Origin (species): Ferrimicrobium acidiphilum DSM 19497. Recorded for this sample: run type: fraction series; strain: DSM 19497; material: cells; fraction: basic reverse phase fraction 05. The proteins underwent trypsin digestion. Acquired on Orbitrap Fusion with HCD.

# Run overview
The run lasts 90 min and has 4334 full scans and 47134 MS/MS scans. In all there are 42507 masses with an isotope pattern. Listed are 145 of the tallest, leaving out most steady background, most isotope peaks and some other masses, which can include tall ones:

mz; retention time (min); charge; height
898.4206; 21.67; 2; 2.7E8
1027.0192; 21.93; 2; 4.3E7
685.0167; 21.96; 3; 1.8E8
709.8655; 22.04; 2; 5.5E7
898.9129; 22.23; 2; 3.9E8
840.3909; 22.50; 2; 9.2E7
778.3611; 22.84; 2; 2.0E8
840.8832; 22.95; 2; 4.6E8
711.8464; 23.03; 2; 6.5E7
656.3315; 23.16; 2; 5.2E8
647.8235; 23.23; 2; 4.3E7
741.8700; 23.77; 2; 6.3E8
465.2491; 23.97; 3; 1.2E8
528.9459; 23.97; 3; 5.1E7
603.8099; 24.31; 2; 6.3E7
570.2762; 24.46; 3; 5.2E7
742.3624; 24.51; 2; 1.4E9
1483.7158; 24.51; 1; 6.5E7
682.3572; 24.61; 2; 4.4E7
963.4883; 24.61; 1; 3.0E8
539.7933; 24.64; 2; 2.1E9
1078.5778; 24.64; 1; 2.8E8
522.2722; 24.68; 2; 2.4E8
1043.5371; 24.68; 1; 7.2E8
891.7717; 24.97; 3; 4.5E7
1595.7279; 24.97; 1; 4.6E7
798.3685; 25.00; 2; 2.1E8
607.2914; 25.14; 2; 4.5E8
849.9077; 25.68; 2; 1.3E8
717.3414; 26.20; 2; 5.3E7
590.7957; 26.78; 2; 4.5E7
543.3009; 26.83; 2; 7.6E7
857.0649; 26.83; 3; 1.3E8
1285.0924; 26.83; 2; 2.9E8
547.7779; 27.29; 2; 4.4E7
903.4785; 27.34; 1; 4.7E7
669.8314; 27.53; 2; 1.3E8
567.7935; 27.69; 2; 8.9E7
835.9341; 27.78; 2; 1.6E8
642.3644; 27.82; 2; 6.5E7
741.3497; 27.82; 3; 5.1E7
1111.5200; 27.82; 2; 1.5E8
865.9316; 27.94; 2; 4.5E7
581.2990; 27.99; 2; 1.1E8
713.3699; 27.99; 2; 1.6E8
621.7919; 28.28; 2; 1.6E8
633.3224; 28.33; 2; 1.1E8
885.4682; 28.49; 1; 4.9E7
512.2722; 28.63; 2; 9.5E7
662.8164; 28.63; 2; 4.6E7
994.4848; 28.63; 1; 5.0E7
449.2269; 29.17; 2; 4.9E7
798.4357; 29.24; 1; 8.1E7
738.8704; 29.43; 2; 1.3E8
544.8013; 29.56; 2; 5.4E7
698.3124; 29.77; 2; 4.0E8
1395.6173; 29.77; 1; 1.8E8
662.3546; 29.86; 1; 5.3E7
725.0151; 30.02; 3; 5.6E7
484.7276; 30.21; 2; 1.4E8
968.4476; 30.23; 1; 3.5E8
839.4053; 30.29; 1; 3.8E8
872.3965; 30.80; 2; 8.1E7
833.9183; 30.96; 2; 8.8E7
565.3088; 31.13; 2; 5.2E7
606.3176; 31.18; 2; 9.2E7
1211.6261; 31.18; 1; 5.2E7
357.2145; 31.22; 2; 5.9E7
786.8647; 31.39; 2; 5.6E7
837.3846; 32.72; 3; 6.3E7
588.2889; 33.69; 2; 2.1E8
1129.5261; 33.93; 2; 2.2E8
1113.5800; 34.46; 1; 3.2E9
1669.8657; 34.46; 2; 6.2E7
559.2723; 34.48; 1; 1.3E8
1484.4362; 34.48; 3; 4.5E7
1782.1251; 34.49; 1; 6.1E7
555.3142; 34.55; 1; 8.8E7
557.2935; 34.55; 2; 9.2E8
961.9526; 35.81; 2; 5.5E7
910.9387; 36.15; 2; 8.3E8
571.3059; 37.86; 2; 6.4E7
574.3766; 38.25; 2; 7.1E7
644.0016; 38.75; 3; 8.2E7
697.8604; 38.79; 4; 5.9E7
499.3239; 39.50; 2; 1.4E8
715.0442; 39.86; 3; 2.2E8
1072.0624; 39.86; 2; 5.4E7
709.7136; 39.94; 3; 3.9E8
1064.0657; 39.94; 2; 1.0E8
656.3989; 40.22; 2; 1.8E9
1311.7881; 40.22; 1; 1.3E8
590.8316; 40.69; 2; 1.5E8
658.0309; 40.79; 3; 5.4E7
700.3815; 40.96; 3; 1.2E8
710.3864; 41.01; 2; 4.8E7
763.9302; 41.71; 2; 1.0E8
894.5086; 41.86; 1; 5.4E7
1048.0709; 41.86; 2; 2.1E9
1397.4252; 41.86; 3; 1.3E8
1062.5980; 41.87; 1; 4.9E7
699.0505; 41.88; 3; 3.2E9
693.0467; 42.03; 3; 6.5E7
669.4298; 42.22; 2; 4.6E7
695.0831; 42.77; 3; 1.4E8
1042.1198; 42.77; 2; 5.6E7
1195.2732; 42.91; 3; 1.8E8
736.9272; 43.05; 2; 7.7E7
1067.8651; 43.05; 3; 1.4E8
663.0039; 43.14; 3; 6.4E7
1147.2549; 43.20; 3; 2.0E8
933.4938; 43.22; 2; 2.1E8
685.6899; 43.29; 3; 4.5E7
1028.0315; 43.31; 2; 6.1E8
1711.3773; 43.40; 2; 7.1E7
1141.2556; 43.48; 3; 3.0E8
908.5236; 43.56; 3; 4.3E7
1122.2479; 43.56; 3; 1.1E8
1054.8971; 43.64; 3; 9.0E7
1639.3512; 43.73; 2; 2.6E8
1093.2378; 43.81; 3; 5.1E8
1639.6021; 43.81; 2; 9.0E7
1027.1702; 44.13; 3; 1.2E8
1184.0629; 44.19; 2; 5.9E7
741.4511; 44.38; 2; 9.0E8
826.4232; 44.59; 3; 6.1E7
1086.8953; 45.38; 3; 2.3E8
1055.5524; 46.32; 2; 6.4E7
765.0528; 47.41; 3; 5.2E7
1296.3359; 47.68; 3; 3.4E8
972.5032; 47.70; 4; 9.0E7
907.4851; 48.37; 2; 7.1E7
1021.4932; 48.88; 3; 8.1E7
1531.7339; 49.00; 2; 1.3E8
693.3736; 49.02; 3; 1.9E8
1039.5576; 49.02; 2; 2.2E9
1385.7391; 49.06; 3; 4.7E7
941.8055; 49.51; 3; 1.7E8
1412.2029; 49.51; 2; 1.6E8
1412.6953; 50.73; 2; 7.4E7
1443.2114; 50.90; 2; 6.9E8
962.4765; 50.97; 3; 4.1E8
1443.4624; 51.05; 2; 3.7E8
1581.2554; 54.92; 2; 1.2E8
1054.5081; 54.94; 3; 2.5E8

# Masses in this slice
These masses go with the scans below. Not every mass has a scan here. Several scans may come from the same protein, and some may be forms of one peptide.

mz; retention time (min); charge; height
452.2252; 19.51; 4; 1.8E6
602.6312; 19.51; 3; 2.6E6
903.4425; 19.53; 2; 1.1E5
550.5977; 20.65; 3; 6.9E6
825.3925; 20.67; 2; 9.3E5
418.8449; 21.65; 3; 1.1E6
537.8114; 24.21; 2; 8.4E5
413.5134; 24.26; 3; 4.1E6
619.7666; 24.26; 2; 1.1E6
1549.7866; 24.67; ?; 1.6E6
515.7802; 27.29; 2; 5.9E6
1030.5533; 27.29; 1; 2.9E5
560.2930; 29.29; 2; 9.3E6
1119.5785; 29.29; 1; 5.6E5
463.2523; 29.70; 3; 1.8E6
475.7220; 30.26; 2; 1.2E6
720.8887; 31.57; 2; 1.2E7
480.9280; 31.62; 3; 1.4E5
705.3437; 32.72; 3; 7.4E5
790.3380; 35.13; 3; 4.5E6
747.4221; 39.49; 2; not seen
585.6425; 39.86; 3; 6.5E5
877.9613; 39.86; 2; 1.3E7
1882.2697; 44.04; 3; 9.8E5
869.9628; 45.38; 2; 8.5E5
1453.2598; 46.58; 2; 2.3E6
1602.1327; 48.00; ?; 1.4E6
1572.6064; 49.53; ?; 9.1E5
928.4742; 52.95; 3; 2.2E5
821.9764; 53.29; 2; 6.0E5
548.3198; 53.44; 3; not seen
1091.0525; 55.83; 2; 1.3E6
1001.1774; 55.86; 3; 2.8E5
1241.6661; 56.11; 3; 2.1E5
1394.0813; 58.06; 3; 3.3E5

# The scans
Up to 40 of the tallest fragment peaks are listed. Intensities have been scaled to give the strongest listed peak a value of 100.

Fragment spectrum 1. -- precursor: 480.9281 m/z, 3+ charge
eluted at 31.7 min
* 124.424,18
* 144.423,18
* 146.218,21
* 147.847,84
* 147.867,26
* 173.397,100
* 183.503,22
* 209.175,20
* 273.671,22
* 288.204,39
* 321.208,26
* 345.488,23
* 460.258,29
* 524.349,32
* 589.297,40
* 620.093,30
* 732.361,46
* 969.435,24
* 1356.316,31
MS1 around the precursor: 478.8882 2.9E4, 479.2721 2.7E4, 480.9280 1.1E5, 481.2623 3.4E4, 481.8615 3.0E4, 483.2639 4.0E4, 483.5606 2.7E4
Matched peaks: y2 = 288.204; y4 = 460.258; b5 = 524.349; y5 = 589.297
Proposed peptide: TPVLIEAQEGDLR (90%)
Source protein: Prolyl tripeptidyl peptidase (ptpA3, A0A0D8FQ80)

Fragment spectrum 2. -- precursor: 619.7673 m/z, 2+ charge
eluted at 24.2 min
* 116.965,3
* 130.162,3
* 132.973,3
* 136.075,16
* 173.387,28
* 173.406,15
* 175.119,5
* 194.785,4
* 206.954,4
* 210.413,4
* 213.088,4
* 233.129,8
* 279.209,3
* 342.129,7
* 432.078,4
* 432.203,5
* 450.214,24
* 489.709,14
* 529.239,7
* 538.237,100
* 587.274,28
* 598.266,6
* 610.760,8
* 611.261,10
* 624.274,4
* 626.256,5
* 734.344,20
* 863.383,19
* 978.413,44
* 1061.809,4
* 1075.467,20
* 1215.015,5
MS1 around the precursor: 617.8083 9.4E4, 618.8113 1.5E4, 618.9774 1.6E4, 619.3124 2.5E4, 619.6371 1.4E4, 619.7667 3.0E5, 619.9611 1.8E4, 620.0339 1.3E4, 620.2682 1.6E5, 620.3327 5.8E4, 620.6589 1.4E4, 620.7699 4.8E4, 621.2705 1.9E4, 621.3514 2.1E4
Matched peaks: immonium Y = 136.075; y1 = 175.119; int(PD) = 213.088; a2 = 233.129; int(PDE) = 342.129; y4-H2O = 432.203; y4 = 450.214; y8++ = 489.709; y9++ = 538.237; y5 = 587.274; p-H2O++ = 610.760; p-NH3++ = 611.261; int(PDEFH) = 626.256; y6 = 734.344; y7 = 863.383; y8 = 978.413; y9 = 1075.467
Proposed peptide: YPDEFHGMSR (99%)
Source protein: Prolyl tripeptidyl peptidase (ptpA3, A0A0D8FQ80)

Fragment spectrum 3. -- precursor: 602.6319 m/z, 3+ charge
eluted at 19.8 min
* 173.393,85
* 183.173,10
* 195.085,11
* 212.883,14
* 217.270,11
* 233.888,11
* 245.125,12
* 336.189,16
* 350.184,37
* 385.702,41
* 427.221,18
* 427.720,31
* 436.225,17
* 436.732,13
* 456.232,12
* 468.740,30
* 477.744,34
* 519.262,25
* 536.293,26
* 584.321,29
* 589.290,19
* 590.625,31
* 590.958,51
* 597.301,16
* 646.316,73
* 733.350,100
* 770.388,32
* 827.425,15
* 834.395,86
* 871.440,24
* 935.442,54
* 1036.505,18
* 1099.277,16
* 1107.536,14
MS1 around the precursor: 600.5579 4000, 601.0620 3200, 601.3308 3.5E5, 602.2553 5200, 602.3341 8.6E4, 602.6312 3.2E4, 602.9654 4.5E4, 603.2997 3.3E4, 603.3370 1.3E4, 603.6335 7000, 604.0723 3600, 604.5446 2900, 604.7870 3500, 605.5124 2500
Matched peaks: b5++ = 350.184; b6++ = 385.702; b7-H2O++ = 427.221; b7++ = 436.225; b8-H2O++ = 477.744; b4-NH3 = 519.262; b4 = 536.293; y5 = 589.290; y6 = 646.316; y7 = 733.350; b6 = 770.388; y8 = 834.395; b7 = 871.440; y9 = 935.442; y10 = 1036.505; y11 = 1107.536
Proposed peptide: RLHEYATTTSGEEVGR (99%)
Source protein: ATP synthase subunit alpha (atpA, A0A0D8FX63)

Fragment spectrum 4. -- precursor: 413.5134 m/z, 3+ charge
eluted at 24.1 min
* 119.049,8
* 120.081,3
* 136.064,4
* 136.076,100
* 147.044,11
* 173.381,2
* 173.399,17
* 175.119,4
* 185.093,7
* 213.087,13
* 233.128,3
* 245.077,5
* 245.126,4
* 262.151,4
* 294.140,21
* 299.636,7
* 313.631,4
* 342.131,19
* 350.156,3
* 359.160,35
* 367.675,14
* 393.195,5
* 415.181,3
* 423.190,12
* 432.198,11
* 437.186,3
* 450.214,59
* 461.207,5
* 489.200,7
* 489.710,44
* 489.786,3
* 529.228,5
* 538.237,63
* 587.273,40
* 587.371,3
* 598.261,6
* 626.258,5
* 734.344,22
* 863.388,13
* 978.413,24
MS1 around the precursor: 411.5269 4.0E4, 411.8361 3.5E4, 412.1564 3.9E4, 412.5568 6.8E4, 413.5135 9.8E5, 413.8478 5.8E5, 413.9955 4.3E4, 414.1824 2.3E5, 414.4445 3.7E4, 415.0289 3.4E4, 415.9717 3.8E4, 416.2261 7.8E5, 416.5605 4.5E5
The same neutral mass as scan 2, at another charge and at about the same time. Shared peaks include scan 2's y1, y4, y5, y6, y7, y8, y8++ and y9++.
Matched peaks: immonium F = 120.081; immonium Y = 136.076; y1 = 175.119; int(PD-CO) = 185.093; int(PD) = 213.087; a2 = 233.128; int(DE) = 245.077; y2-NH3 = 245.126; y2 = 262.151; y5++ = 294.140; int(PDE) = 342.131; y6-NH3++ = 359.160; y6++ = 367.675; y3 = 393.195; y7-H2O++ = 423.190; y7++ = 432.198; y4 = 450.214; b8++ = 489.200; y8++ = 489.710; y9-H2O++ = 529.228; y9++ = 538.237; y5 = 587.273; int(PDEFH) = 626.258; y6 = 734.344; y7 = 863.388; y8 = 978.413
Proposed peptide: YPDEFHGMSR (99%)
Source protein: Prolyl tripeptidyl peptidase (ptpA3, A0A0D8FQ80)

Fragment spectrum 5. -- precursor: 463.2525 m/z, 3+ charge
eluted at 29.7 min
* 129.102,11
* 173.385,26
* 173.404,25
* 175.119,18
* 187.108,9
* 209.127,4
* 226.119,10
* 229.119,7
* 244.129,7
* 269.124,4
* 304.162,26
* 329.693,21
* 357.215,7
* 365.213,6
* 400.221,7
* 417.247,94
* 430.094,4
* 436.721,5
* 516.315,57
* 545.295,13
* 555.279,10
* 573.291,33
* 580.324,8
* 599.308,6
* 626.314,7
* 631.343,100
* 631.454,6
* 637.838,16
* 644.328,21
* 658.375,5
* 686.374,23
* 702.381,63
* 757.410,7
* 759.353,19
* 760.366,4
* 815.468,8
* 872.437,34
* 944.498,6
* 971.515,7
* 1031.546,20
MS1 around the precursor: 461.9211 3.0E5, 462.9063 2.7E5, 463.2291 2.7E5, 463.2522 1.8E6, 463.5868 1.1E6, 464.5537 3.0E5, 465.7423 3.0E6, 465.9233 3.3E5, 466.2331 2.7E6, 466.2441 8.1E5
Matched peaks: y1 = 175.119; y3++ = 209.127; b2 = 229.119; int(DK) = 244.129; y2 = 304.162; b3 = 357.215; y3-NH3 = 400.221; y3 = 417.247; b8++ = 436.721; y4 = 516.315; a5 = 545.295; b5-H2O = 555.279; b5 = 573.291; y10++ = 580.324; y5 = 631.343; y11++ = 637.838; a6 = 658.375; b6 = 686.374; y6 = 702.381; b7 = 757.410; y7 = 815.468; b8 = 872.437; y8 = 944.498; b9 = 971.515; y9 = 1031.546
Proposed peptide: IDKSEIADVIQ[+0.9840]R (99%)
Source protein: ATP synthase subunit alpha (atpA, A0A0D8FX63)

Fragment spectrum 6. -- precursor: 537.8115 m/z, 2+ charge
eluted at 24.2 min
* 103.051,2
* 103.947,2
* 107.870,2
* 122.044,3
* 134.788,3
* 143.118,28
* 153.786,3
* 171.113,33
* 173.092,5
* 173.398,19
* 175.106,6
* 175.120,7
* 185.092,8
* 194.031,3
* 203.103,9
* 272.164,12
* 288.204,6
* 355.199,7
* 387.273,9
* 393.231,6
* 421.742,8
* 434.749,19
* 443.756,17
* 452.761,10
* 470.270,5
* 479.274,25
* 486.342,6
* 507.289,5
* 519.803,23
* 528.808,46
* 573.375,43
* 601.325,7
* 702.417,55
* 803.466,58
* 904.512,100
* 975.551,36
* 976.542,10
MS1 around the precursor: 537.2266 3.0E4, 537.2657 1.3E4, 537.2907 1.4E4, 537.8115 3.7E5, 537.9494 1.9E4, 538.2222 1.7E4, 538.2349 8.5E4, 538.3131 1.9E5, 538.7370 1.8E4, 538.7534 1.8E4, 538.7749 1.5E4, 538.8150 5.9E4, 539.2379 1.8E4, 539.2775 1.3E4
Matched peaks: a2 = 143.118; b2 = 171.113; int(AT) = 173.092; y1 = 175.120; int(TT-H2O) = 185.092; int(TT) = 203.103; b3 = 272.164; y2 = 288.204; b4-H2O = 355.199; y3 = 387.273; y7-H2O++ = 393.231; y8-H2O++ = 443.756; y8++ = 452.761; y9-H2O++ = 479.274; y4 = 486.342; p-H2O++ = 528.808; y5 = 573.375; y6 = 702.417; y7 = 803.466; y8 = 904.512; y9 = 975.551
Proposed peptide: VATTESVVIR (99%)
Source protein: Bacterial membrane protein YfhO (FEAC_09650, A0A0D8FVE5)

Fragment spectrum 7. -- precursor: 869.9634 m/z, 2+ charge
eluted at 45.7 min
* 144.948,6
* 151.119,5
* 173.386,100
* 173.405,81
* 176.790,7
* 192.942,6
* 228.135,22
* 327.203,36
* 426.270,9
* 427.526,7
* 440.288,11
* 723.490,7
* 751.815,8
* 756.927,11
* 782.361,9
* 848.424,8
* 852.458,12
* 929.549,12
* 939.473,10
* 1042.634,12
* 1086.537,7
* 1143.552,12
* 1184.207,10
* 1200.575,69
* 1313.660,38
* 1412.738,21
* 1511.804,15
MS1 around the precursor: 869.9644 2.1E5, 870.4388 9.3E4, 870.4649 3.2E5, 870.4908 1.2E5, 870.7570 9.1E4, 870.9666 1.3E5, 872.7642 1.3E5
Matched peaks: b2 = 228.135; b3 = 327.203; b4 = 426.270; int(QVVL) = 440.288; y9 = 939.473; y10 = 1086.537; y11 = 1143.552; y12 = 1200.575; y13 = 1313.660; y14 = 1412.738; y15 = 1511.804
Proposed peptide: VQVVLGGFSAGMFDAIK (90%)
Source protein: NMT1/THI5 like protein (FEAC_16880, A0A0D8FTJ8)

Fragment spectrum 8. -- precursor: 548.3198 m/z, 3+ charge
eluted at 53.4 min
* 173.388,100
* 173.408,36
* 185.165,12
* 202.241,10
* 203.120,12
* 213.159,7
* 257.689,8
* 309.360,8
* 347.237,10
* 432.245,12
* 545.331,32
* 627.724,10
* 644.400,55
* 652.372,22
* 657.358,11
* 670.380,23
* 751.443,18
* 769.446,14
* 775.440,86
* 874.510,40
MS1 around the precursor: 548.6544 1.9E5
Matched peaks: a2 = 185.165; b2 = 213.159; y4 = 432.245; y5 = 545.331; y6 = 644.400; b7-H2O = 652.372; b7 = 670.380; b8-H2O = 751.443; b8 = 769.446; y7 = 775.440; y8 = 874.510
Proposed peptide: VLTAVDAVVMVLDVAK (90%)
Source protein: Peptide chain release factor 3 (prfC, A0A0D8FVX0)

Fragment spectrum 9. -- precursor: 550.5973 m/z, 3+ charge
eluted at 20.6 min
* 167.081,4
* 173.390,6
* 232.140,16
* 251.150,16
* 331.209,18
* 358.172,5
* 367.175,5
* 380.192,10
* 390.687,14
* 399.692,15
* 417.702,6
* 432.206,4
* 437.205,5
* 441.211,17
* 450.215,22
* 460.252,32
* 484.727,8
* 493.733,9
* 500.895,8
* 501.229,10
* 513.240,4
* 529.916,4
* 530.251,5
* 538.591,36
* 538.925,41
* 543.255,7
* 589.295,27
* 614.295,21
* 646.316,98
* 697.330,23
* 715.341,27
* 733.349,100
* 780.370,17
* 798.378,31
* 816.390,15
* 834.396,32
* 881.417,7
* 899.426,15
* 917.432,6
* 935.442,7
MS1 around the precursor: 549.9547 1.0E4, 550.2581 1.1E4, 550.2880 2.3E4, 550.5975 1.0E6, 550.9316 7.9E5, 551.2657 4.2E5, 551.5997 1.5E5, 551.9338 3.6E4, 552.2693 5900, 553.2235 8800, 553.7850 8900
Compared with scan 3, this peptide measures about 156.10 Da lighter. The peaks in common include scan 3's y5, y6, y7, y8 and y9. Moved by the same mass, divided by the ion's charge: scan 3's b4 to 380.192 (b3 here), b6 to 614.295 (b5 here), b7 to 715.341 (b6 here), b7++ to 358.172 (b6++ here).
Matched peaks: y2 = 232.140; b2 = 251.150; y3 = 331.209; b6++ = 358.172; y7++ = 367.175; b3 = 380.192; b7-H2O++ = 399.692; y8++ = 417.702; int(YATT) = 437.205; b8-H2O++ = 450.215; y4 = 460.252; b9-H2O++ = 493.733; b4 = 543.255; y5 = 589.295; b5 = 614.295; y6 = 646.316; b6-H2O = 697.330; b6 = 715.341; y7 = 733.349; b7-H2O = 798.378; b7 = 816.390; y8 = 834.396; b8-H2O = 899.426; b8 = 917.432; y9 = 935.442
Proposed peptide: LHEYATTTSGEEVGR (99%)
Source protein: ATP synthase subunit alpha (atpA, A0A0D8FX63)

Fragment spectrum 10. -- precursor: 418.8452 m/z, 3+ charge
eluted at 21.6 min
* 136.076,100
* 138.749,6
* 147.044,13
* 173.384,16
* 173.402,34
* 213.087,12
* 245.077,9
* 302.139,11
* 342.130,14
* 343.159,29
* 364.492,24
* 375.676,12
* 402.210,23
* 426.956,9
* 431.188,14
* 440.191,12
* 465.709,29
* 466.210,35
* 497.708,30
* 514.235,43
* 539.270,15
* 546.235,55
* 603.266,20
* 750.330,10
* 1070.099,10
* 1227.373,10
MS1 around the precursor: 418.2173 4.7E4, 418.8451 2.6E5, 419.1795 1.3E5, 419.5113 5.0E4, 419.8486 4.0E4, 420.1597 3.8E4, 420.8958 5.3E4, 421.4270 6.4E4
Relative to scan 2, the neutral mass is about 15.99 Da heavier. Moved by the same mass, divided by the ion's charge: that scan's y4 to 466.210, y5 to 603.266, y6 to 750.330, y8++ to 497.708, y9++ to 546.235.
Matched peaks: immonium Y = 136.076; int(PD) = 213.087; int(DE) = 245.077; y5++ = 302.139; int(PDE) = 342.130; y9+++ = 364.492; y6++ = 375.676; y4-CH4SO = 402.210; y7-H2O++ = 431.188; y7++ = 440.191; y8-CH4SO++ = 465.709; y4 = 466.210; y8++ = 497.708; y9-CH4SO++ = 514.235; y5-CH4SO = 539.270; y9++ = 546.235; y5 = 603.266; y6 = 750.330
Proposed peptide: YPDEFHGM[+15.9949]SR (99%)
Source protein: Prolyl tripeptidyl peptidase (ptpA3, A0A0D8FQ80)

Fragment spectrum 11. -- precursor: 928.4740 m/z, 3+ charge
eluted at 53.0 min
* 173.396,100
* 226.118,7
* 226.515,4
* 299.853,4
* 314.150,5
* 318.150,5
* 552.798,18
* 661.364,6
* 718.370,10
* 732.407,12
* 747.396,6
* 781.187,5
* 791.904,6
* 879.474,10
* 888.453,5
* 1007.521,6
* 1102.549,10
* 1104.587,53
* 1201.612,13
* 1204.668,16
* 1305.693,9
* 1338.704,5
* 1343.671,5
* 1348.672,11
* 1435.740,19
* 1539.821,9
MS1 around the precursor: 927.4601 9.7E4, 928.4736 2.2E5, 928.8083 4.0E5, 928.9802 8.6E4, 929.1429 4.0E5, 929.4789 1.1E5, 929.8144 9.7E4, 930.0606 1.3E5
Matched peaks: int(PQ) = 226.118; y9++ = 552.798; y5 = 661.364; y12++ = 718.370; y6 = 732.407; y13++ = 791.904; y7 = 879.474; y8 = 1007.521; b11 = 1102.549; y9 = 1104.587; b12 = 1201.612; y11 = 1338.704; b13 = 1348.672; y12 = 1435.740
Proposed peptide: IGDALYADSPVVFPSFPQFAPELFR (90%)
Source protein: Peptide chain release factor 3 (prfC, A0A0D8FVX0)

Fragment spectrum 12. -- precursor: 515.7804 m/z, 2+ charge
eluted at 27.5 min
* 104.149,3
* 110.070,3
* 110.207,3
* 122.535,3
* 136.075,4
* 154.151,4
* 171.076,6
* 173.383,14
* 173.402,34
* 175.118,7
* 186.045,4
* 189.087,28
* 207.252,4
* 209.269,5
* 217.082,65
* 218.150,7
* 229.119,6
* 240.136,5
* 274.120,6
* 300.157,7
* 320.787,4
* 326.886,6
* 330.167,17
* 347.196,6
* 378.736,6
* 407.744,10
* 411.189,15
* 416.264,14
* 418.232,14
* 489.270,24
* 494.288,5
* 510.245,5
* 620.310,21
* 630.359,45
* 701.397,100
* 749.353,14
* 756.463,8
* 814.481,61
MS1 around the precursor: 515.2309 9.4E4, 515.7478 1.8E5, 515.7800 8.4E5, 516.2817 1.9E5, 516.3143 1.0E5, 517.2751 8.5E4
Matched peaks: y1 = 175.118; a2 = 189.087; b2 = 217.082; int(IAD) = 300.157; b3 = 330.167; y7++ = 407.744; y3 = 416.264; y5 = 630.359; y6 = 701.397; y7 = 814.481
Proposed peptide: SEIADVIQR (99%)
Source protein: ATP synthase subunit alpha (atpA, A0A0D8FX63)

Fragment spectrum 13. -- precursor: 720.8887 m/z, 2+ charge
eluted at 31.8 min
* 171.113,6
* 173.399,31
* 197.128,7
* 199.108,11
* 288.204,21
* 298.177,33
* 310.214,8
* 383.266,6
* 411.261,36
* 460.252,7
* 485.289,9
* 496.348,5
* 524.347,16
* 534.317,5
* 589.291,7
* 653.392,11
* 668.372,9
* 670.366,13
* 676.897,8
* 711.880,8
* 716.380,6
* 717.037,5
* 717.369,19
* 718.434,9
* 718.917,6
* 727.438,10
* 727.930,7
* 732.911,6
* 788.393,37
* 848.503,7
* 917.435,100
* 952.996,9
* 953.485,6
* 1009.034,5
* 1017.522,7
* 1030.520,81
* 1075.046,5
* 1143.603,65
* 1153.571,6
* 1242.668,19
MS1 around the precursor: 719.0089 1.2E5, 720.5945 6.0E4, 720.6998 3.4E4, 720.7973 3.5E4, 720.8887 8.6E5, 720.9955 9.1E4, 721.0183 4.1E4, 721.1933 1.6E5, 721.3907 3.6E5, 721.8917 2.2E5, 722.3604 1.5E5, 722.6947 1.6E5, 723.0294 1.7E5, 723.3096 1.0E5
Same neutral mass as scan 1, at another charge and at about the same time. Recurring here: scan 1's b5, y2, y4 and y5.
Matched peaks: a2 = 171.113; int(PV) = 197.128; b2 = 199.108; y2 = 288.204; b3 = 298.177; int(PVL) = 310.214; a4 = 383.266; b4 = 411.261; y4 = 460.252; a5 = 496.348; b5 = 524.347; y5 = 589.291; b6 = 653.392; y12++ = 670.366; p-H2O++ = 711.880; y7 = 788.393; y8 = 917.435; y9 = 1030.520; y10 = 1143.603; b11 = 1153.571; y11 = 1242.668
Proposed peptide: TPVLIEAQEGDLR (99%)
Source protein: Prolyl tripeptidyl peptidase (ptpA3, A0A0D8FQ80)

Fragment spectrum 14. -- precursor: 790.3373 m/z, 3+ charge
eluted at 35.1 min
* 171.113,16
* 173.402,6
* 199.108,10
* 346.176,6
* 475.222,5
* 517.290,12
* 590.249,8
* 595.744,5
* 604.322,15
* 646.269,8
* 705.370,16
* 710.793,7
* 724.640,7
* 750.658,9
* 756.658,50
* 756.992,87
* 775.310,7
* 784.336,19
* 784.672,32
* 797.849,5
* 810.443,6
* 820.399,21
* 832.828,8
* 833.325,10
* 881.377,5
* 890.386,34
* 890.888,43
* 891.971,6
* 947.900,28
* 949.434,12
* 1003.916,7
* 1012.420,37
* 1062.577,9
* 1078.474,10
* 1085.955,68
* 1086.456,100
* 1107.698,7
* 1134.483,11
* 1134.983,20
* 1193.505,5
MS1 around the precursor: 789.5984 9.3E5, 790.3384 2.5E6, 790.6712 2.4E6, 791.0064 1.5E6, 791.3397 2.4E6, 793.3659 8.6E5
Matched peaks: a2 = 171.113; b2 = 199.108; b3 = 346.176; b4 = 475.222; y4 = 517.290; b5 = 590.249; y5 = 604.322; b10++ = 646.269; y6 = 705.370; b11++ = 710.793; y18+++ = 756.658; y18+++ 13C = 756.992; b12++ = 775.310; p-H2O+++ = 784.336; p-NH3+++ = 784.672; y7 = 820.399; b13++ = 832.828; b13++ 13C = 833.325; y14-H2O++ = 881.377; y14++ = 890.386; y14++ 13C = 890.888; y15++ = 947.900; y8 = 949.434; y16-NH3++ = 1003.916; y16++ = 1012.420; y9 = 1078.474; y17++ = 1085.955; y17++ 13C = 1086.456; y18++ = 1134.483; y18++ 13C = 1134.983; y10 = 1193.505
Proposed peptide: TPFEDWRDEDEEDTSGWVR (99%)
Source protein: NADH-quinone oxidoreductase subunit I (nqo9, A0A0D8FXH4)

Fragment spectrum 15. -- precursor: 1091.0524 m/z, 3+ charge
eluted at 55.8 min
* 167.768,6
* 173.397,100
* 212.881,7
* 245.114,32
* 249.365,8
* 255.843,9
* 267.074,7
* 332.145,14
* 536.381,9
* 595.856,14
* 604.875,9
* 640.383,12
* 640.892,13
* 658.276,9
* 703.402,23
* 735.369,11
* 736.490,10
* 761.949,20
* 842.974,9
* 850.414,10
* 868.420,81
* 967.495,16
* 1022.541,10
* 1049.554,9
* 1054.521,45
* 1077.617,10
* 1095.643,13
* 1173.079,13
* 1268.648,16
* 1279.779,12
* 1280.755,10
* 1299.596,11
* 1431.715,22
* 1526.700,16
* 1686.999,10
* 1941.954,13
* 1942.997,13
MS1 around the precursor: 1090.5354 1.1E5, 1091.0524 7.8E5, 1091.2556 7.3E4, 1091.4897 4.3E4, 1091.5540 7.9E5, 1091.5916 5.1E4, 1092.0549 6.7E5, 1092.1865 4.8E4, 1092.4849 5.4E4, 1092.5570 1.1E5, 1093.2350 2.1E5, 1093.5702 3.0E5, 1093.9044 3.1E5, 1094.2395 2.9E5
Matched peaks: none made
Proposed peptide: none found

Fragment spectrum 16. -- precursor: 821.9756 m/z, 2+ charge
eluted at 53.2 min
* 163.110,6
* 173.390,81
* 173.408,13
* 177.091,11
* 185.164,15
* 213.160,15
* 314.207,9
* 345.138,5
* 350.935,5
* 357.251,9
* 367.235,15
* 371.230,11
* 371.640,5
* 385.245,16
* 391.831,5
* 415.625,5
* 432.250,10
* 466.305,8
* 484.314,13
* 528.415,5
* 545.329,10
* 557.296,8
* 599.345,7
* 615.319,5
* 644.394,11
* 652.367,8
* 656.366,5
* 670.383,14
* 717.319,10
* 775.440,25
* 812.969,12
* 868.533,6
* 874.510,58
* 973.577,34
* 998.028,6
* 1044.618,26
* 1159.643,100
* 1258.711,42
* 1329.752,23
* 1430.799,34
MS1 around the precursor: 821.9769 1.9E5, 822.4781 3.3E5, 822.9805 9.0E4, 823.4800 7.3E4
The same neutral mass as scan 8, at another charge and at about the same time. The peaks in common include scan 8's b2, b7, y4, y5, y6, y7 and y8.
Matched peaks: a2 = 185.164; b2 = 213.160; b3 = 314.207; a4 = 357.251; b4-H2O = 367.235; b4 = 385.245; y4 = 432.250; b5-H2O = 466.305; b5 = 484.314; y5 = 545.329; b6 = 599.345; y6 = 644.394; b7-H2O = 652.367; y13-H2O++ = 656.366; b7 = 670.383; y7 = 775.440; p-H2O++ = 812.969; y8 = 874.510; y9 = 973.577; y10 = 1044.618; y11 = 1159.643; y12 = 1258.711; y13 = 1329.752; y14 = 1430.799
Proposed peptide: VLTAVDAVVMVLDVAK (99%)
Source protein: Peptide chain release factor 3 (prfC, A0A0D8FVX0)

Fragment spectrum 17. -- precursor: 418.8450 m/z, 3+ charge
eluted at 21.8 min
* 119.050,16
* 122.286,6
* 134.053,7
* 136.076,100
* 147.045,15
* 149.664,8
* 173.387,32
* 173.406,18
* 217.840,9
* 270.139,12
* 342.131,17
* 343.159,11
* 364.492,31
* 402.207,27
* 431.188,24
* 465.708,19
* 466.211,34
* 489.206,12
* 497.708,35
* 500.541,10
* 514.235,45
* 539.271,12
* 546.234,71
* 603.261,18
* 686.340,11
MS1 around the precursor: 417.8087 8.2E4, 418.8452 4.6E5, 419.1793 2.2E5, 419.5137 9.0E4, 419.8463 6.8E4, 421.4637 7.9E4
The same precursor as scan 10 and at about the same time. The peaks in common include scan 10's y4, y5, y8++, y9++ and y9+++.
Matched peaks: immonium Y = 136.076; int(PDE) = 342.131; y9+++ = 364.492; y4-CH4SO = 402.207; y7-H2O++ = 431.188; y8-CH4SO++ = 465.708; y4 = 466.211; y8++ = 497.708; y9-CH4SO++ = 514.235; y5-CH4SO = 539.271; y9++ = 546.234; y5 = 603.261; y6-CH4SO = 686.340
Proposed peptide: YPDEFHGM[+15.9949]SR (90%)
Source protein: Prolyl tripeptidyl peptidase (ptpA3, A0A0D8FQ80)

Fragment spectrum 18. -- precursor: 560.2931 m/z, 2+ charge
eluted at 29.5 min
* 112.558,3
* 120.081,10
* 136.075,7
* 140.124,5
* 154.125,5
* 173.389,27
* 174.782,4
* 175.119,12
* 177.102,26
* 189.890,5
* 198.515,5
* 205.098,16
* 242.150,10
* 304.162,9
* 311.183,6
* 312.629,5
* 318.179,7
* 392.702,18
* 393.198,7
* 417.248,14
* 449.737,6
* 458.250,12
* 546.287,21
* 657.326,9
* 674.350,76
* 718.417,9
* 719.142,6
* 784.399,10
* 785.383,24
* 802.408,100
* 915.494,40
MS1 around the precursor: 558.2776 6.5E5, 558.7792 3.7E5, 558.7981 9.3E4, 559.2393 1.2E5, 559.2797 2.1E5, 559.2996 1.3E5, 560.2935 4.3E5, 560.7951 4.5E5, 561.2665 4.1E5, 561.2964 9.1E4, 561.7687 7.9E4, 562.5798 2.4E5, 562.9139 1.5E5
Matched peaks: immonium F = 120.081; y1 = 175.119; a2 = 177.102; b2 = 205.098; int(IQ) = 242.150; y2 = 304.162; b3 = 318.179; y6-H2O++ = 392.702; y6-NH3++ = 393.198; y3 = 417.248; y7-NH3++ = 449.737; y7++ = 458.250; y4 = 546.287; y5-NH3 = 657.326; y5 = 674.350; y6-H2O = 784.399; y6-NH3 = 785.383; y6 = 802.408; y7 = 915.494
Proposed peptide: GFIQQEIER (99%)
Source protein: Methylmalonyl-CoA mutase (scpA1, A0A0D8FXW3)

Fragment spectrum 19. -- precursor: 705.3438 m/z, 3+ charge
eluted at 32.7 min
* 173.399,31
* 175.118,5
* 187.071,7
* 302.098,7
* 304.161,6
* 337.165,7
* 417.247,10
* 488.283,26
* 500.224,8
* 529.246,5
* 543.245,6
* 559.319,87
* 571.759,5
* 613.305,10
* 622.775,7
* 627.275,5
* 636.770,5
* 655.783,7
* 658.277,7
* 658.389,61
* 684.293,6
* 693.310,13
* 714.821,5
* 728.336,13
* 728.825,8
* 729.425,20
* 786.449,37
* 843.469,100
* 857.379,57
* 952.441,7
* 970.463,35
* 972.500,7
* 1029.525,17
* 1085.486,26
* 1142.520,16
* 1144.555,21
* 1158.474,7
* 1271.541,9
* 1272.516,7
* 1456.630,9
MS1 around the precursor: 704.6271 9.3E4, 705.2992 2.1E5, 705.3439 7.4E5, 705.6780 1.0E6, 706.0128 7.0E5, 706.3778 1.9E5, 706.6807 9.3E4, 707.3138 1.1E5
Matched peaks: y1 = 175.118; int(GQ[+0.9840]) = 187.071; int(DGQ[+0.9840]) = 302.098; y2 = 304.161; b3 = 337.165; y3 = 417.247; y4 = 488.283; b4 = 500.224; b9++ = 543.245; y5 = 559.319; b10++ = 571.759; b5 = 613.305; b11-H2O++ = 627.275; b12-H2O++ = 655.783; y6 = 658.389; b13-H2O++ = 684.293; b13++ = 693.310; b6 = 728.336; b14++ = 728.825; y7 = 729.425; y8 = 786.449; y9 = 843.469; b7 = 857.379; b8-H2O = 952.441; b8 = 970.463; y10 = 972.500; y11 = 1029.525; b9 = 1085.486; b10 = 1142.520; y12 = 1144.555; b11 = 1271.541; b14 = 1456.630
Proposed peptide: AQHYLDEIDGQ[+0.9840]GGAVAAIER (99%)
Source protein: Methylmalonyl-CoA mutase (scpA1, A0A0D8FXW3)

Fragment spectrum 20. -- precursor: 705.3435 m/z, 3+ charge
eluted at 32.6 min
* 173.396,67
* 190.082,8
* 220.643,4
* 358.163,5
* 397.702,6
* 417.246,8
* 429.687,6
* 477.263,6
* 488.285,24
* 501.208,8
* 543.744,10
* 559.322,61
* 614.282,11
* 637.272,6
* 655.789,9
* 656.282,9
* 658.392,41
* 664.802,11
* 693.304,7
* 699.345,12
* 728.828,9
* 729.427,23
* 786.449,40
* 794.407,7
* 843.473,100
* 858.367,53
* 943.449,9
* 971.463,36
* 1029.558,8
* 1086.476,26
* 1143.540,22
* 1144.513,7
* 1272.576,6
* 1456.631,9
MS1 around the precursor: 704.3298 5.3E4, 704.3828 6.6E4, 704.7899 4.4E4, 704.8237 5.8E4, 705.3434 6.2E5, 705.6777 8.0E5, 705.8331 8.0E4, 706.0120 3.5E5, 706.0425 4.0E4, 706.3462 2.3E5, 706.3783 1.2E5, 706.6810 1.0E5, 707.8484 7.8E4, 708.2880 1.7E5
Same precursor as scan 19 and at about the same time. A modification may sit on another residue here, which would move the fragments between the two sites. Recurring here: scan 19's b14++, y3, y4, y5, y6, y7, y8 and y9.
Matched peaks: int(LDE) = 358.163; y3 = 417.246; b7++ = 429.687; y10-H2O++ = 477.263; y4 = 488.285; b4 = 501.208; b9++ = 543.744; y5 = 559.322; b12-H2O++ = 655.789; b12-NH3++ = 656.282; y6 = 658.392; b12++ = 664.802; b13++ = 693.304; p-H2O+++ = 699.345; b14++ = 728.828; y7 = 729.427; y8 = 786.449; y9 = 843.473; b7 = 858.367; b9 = 1086.476; b14 = 1456.631
Proposed peptide: AQ[+0.9840]HYLDEIDGQGGAVAAIER (90%)
Source protein: Methylmalonyl-CoA mutase (scpA1, A0A0D8FXW3)

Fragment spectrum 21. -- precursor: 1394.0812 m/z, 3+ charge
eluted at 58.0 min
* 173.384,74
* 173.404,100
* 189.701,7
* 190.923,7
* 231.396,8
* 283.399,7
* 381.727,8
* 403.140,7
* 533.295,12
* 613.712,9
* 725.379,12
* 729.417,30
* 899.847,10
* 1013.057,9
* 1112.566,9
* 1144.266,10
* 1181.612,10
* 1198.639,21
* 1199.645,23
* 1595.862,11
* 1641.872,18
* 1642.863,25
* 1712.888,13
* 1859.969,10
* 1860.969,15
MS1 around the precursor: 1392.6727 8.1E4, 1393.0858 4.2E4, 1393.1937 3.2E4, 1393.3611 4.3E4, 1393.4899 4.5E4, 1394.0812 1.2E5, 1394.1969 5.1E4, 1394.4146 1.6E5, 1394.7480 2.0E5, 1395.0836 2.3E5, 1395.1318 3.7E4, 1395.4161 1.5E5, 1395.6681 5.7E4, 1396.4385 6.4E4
Matched peaks: y5 = 533.295; y7 = 729.417; b11-NH3 = 1181.612; b11 = 1198.639; y11 = 1199.645; y16 = 1641.872; y16 13C = 1642.863; y17 = 1712.888; y18 = 1859.969; y18 13C = 1860.969
Proposed peptide: LTELLKQDQ[+0.9840]GAPLSVAEQVVSIFAGTNGLLDELPVADVTK (30%) or LTELLKQ[+0.9840]DQGAPLSVAEQVVSIFAGTNGLLDELPVADVTK (30%)
Source protein: ATP synthase subunit alpha (atpA, A0A0D8FX63), if the peptide is right

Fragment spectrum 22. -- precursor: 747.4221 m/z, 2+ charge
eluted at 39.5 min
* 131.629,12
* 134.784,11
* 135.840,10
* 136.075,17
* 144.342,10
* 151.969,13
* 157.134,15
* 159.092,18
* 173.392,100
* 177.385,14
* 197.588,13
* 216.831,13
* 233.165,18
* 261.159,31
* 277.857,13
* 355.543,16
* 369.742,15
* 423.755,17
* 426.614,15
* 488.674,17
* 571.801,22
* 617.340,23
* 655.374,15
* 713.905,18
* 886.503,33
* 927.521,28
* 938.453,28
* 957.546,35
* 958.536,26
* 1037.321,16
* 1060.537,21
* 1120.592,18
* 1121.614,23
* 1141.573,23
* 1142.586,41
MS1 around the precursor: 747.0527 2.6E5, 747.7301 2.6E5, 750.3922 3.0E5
Matched peaks: immonium Y = 136.075; a2 = 233.165; b2 = 261.159; y13++ = 617.340; y10 = 886.503; y11 = 957.546; b11 = 1120.592
Proposed peptide: FLLYAGAIAEAGAVK (90%)
Source protein: Peptide chain release factor 3 (prfC, A0A0D8FVX0)

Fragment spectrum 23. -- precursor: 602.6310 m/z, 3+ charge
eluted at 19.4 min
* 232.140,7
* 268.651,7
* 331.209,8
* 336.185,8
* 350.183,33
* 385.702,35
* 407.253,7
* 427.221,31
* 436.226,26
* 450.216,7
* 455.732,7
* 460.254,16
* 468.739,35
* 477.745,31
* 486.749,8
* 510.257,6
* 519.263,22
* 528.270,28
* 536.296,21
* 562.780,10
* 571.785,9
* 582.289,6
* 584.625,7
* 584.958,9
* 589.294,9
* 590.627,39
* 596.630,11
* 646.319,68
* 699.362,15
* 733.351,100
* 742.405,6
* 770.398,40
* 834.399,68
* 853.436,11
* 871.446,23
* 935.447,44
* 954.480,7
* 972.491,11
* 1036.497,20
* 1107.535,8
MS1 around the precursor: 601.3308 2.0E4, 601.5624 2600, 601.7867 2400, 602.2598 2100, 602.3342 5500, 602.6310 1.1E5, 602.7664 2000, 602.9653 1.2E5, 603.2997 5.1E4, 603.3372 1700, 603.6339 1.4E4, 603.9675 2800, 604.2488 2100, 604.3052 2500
The same precursor as scan 3 and at about the same time. The peaks in common include that scan's b7++, y5, y6, y7, y8, y9, y10 and y11.
Matched peaks: y2 = 232.140; b4++ = 268.651; y3 = 331.209; b5++ = 350.183; b6++ = 385.702; b3 = 407.253; b7-H2O++ = 427.221; b7++ = 436.226; y4 = 460.254; b8-H2O++ = 477.745; b8++ = 486.749; b9-H2O++ = 528.270; b4 = 536.296; b10-H2O++ = 571.785; y5 = 589.294; p-H2O+++ = 596.630; y6 = 646.319; b5 = 699.362; y7 = 733.351; a6 = 742.405; b6 = 770.398; y8 = 834.399; b7-H2O = 853.436; b7 = 871.446; y9 = 935.447; b8-H2O = 954.480; b8 = 972.491; y10 = 1036.497; y11 = 1107.535
Proposed peptide: RLHEYATTTSGEEVGR (99%)
Source protein: ATP synthase subunit alpha (atpA, A0A0D8FX63)

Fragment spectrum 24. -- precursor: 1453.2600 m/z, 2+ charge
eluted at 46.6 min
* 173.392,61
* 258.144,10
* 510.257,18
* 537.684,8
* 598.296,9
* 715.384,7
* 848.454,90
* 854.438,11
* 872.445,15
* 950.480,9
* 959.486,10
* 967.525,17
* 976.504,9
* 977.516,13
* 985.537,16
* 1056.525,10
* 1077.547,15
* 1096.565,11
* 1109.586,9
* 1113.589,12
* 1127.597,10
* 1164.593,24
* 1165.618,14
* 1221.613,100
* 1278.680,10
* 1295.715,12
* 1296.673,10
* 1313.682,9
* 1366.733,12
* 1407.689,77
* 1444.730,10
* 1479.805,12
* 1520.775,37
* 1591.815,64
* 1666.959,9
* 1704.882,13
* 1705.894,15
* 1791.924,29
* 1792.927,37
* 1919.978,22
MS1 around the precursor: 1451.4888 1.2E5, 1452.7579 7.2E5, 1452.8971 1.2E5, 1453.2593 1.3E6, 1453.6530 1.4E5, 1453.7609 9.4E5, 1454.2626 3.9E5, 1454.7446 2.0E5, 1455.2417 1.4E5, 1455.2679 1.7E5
Matched peaks: none made
Proposed peptide: not identified

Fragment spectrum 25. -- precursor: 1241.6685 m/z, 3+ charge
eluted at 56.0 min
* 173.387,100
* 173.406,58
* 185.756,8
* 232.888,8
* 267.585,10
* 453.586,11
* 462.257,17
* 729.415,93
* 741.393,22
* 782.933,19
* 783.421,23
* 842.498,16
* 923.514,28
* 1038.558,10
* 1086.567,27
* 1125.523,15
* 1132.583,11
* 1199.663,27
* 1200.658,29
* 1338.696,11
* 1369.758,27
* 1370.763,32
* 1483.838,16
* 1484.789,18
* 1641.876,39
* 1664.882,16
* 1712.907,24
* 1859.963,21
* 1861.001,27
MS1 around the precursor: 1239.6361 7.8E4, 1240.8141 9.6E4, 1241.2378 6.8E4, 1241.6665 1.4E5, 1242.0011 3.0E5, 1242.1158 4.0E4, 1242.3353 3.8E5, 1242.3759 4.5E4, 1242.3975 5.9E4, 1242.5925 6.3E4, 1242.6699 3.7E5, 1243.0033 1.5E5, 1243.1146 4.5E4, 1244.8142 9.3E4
Matched peaks: y4 = 462.257; y7 = 729.415; b7 = 741.393; y8 = 842.498; b18-H2O++ = 923.514; b10 = 1038.558; y10 = 1086.567; y11 = 1199.663; y11 13C = 1200.658; y13 = 1369.758; y13 13C = 1370.763; y16 = 1641.876; y17 = 1712.907; y18 = 1859.963
Proposed peptide: LKQDQGAPLSVAEQVVSIFAGTNGLLDELPVADVTK (90%)
Source protein: ATP synthase subunit alpha (atpA, A0A0D8FX63)

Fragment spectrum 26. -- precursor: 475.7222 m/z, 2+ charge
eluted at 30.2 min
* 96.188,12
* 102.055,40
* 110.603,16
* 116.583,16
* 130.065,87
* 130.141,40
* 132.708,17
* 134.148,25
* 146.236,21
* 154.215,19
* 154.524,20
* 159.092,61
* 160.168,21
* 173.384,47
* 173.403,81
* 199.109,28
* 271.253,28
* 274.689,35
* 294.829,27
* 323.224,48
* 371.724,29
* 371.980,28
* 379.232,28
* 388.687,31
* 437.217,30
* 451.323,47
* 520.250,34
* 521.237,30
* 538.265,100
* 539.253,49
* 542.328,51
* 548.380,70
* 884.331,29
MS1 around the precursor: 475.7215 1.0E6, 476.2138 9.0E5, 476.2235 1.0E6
Matched peaks: none made
Proposed peptide: none found

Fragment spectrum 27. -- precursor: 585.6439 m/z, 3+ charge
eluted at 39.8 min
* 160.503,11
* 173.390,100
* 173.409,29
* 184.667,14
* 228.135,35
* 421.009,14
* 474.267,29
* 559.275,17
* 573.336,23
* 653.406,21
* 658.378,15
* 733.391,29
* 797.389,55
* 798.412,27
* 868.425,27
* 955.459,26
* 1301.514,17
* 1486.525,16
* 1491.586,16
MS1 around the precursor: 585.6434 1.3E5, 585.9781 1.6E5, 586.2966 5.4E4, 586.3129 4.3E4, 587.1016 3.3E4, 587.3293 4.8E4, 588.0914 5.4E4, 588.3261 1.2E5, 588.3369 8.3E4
Matched peaks: b2 = 228.135; b7 = 653.406; y7-CH4SO = 733.391; y7 = 797.389; y8 = 868.425; y9 = 955.459
Proposed peptide: VQVVLGGFSAGM[+15.9949]FDAIK (90%)
Source protein: NMT1/THI5 like protein (FEAC_16880, A0A0D8FTJ8)

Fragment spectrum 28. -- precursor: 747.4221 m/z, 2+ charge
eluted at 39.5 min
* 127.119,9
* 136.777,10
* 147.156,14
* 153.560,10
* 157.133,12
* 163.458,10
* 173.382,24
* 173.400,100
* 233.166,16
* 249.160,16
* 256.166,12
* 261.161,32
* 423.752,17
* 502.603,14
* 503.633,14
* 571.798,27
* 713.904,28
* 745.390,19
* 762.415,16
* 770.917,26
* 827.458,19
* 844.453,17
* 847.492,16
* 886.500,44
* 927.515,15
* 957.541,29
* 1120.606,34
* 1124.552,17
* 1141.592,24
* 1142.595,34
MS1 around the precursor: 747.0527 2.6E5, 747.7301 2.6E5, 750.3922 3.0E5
Same precursor as scan 22 and at about the same time. The peaks in common include that scan's b2, b11, y10 and y11.
Matched peaks: a2 = 233.166; int(AIA) = 256.166; b2 = 261.161; y10 = 886.500; y11 = 957.541; b11 = 1120.606
Proposed peptide: FLLYAGAIAEAGAVK (90%)
Source protein: Peptide chain release factor 3 (prfC, A0A0D8FVX0)

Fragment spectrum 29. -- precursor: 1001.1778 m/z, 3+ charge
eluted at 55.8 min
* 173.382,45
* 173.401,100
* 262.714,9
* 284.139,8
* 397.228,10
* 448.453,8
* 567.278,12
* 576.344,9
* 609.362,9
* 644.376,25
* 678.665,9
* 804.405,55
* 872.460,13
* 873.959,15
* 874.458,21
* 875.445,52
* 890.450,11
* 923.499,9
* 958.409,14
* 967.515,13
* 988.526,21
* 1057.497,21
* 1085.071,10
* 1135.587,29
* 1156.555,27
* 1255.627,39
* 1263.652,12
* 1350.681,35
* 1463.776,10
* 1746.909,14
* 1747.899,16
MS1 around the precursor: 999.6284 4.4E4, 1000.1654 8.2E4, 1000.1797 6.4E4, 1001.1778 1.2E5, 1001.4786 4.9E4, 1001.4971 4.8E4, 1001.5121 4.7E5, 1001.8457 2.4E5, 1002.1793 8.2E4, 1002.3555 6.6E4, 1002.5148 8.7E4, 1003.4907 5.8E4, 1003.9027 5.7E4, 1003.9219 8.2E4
Matched peaks: int(PW) = 284.139; int(PWI) = 397.228; int(PELAVV) = 609.362; y6 = 644.376; y7 = 804.405; y16++ = 873.959; y16++ 13C = 874.458; y8 = 875.445; y17++ = 923.499; b9 = 958.409; y9 = 988.526; b10 = 1057.497; y10 = 1135.587; b11 = 1156.555; b12 = 1255.627; y12 = 1263.652; y13 = 1350.681; y14 = 1463.776; y16 = 1746.909; y16 13C = 1747.899
Proposed peptide: MSDVDPELAVVVPWISGAFLAC[+57.0215]PTSALR (90%)
Source protein: N-acetylglucosaminyl-diphospho-decaprenol L-rhamnosyltransferase (wbbL2, A0A0D8FXV2)

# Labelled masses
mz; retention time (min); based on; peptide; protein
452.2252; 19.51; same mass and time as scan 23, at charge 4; RLHEYATTTSGEEVGR; atpA
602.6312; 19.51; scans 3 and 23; RLHEYATTTSGEEVGR; atpA
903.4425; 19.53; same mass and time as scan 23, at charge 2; RLHEYATTTSGEEVGR; atpA
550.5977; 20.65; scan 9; LHEYATTTSGEEVGR; atpA
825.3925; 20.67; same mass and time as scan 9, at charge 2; LHEYATTTSGEEVGR; atpA
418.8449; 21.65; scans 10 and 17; YPDEFHGM[+15.9949]SR; ptpA3
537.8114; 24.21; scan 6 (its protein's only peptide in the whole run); VATTESVVIR; Bacterial membrane protein YfhO (A0A0D8FVE5) (rests on one peptide)
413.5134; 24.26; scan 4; YPDEFHGMSR; ptpA3
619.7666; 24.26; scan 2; YPDEFHGMSR; ptpA3
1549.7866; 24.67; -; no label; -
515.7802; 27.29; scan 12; SEIADVIQR; atpA
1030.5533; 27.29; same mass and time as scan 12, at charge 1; SEIADVIQR; atpA
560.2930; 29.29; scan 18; GFIQQEIER; scpA1
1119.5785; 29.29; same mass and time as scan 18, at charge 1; GFIQQEIER; scpA1
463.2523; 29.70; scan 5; IDKSEIADVIQ[+0.9840]R; atpA
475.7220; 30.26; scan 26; no label; -
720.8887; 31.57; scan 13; TPVLIEAQEGDLR; ptpA3
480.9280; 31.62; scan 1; TPVLIEAQEGDLR; ptpA3
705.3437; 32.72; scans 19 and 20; AQHYLDEIDGQ[+0.9840]GGAVAAIER; scpA1
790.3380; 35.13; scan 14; TPFEDWRDEDEEDTSGWVR; nqo9
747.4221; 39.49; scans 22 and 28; FLLYAGAIAEAGAVK; prfC
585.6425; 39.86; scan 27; VQVVLGGFSAGM[+15.9949]FDAIK; NMT1/THI5 like protein (A0A0D8FTJ8)
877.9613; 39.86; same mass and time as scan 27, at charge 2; VQVVLGGFSAGM[+15.9949]FDAIK; NMT1/THI5 like protein (A0A0D8FTJ8)
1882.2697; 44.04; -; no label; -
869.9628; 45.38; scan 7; VQVVLGGFSAGMFDAIK; NMT1/THI5 like protein (A0A0D8FTJ8)
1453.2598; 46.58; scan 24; no label; -
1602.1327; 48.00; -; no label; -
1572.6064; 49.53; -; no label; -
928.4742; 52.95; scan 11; IGDALYADSPVVFPSFPQFAPELFR; prfC
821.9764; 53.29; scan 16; VLTAVDAVVMVLDVAK; prfC
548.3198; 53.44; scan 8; VLTAVDAVVMVLDVAK; prfC
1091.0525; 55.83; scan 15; no label; -
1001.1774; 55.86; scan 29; MSDVDPELAVVVPWISGAFLAC[+57.0215]PTSALR; wbbL2
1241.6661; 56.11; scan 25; LKQDQGAPLSVAEQVVSIFAGTNGLLDELPVADVTK; atpA
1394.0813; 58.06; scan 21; LTELLKQDQ[+0.9840]GAPLSVAEQVVSIFAGTNGLLDELPVADVTK (only a guess); atpA, if the peptide is right

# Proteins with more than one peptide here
- Scans 1, 2, 4, 10, 13 and 17: 2 peptides of Prolyl tripeptidyl peptidase (ptpA3, A0A0D8FQ80). These scans cover residues 586-598 and 624-633 of its 660 residues.
- Scans 3, 5, 9, 12, 23 and 25: 5 peptides of ATP synthase subunit alpha (atpA, A0A0D8FX63). These scans cover residues 7-34 and 424-459 of its 508 residues. Scan 21 may belong here too.
- Scans 8, 11, 16, 22 and 28: 3 peptides of Peptide chain release factor 3 (prfC, A0A0D8FVX0). These scans cover residues 38-52, 107-122 and 377-401 of its 535 residues.
- Scans 18, 19 and 20: 2 peptides of Methylmalonyl-CoA mutase (scpA1, A0A0D8FXW3). These scans cover residues 388-416 of its 523 residues.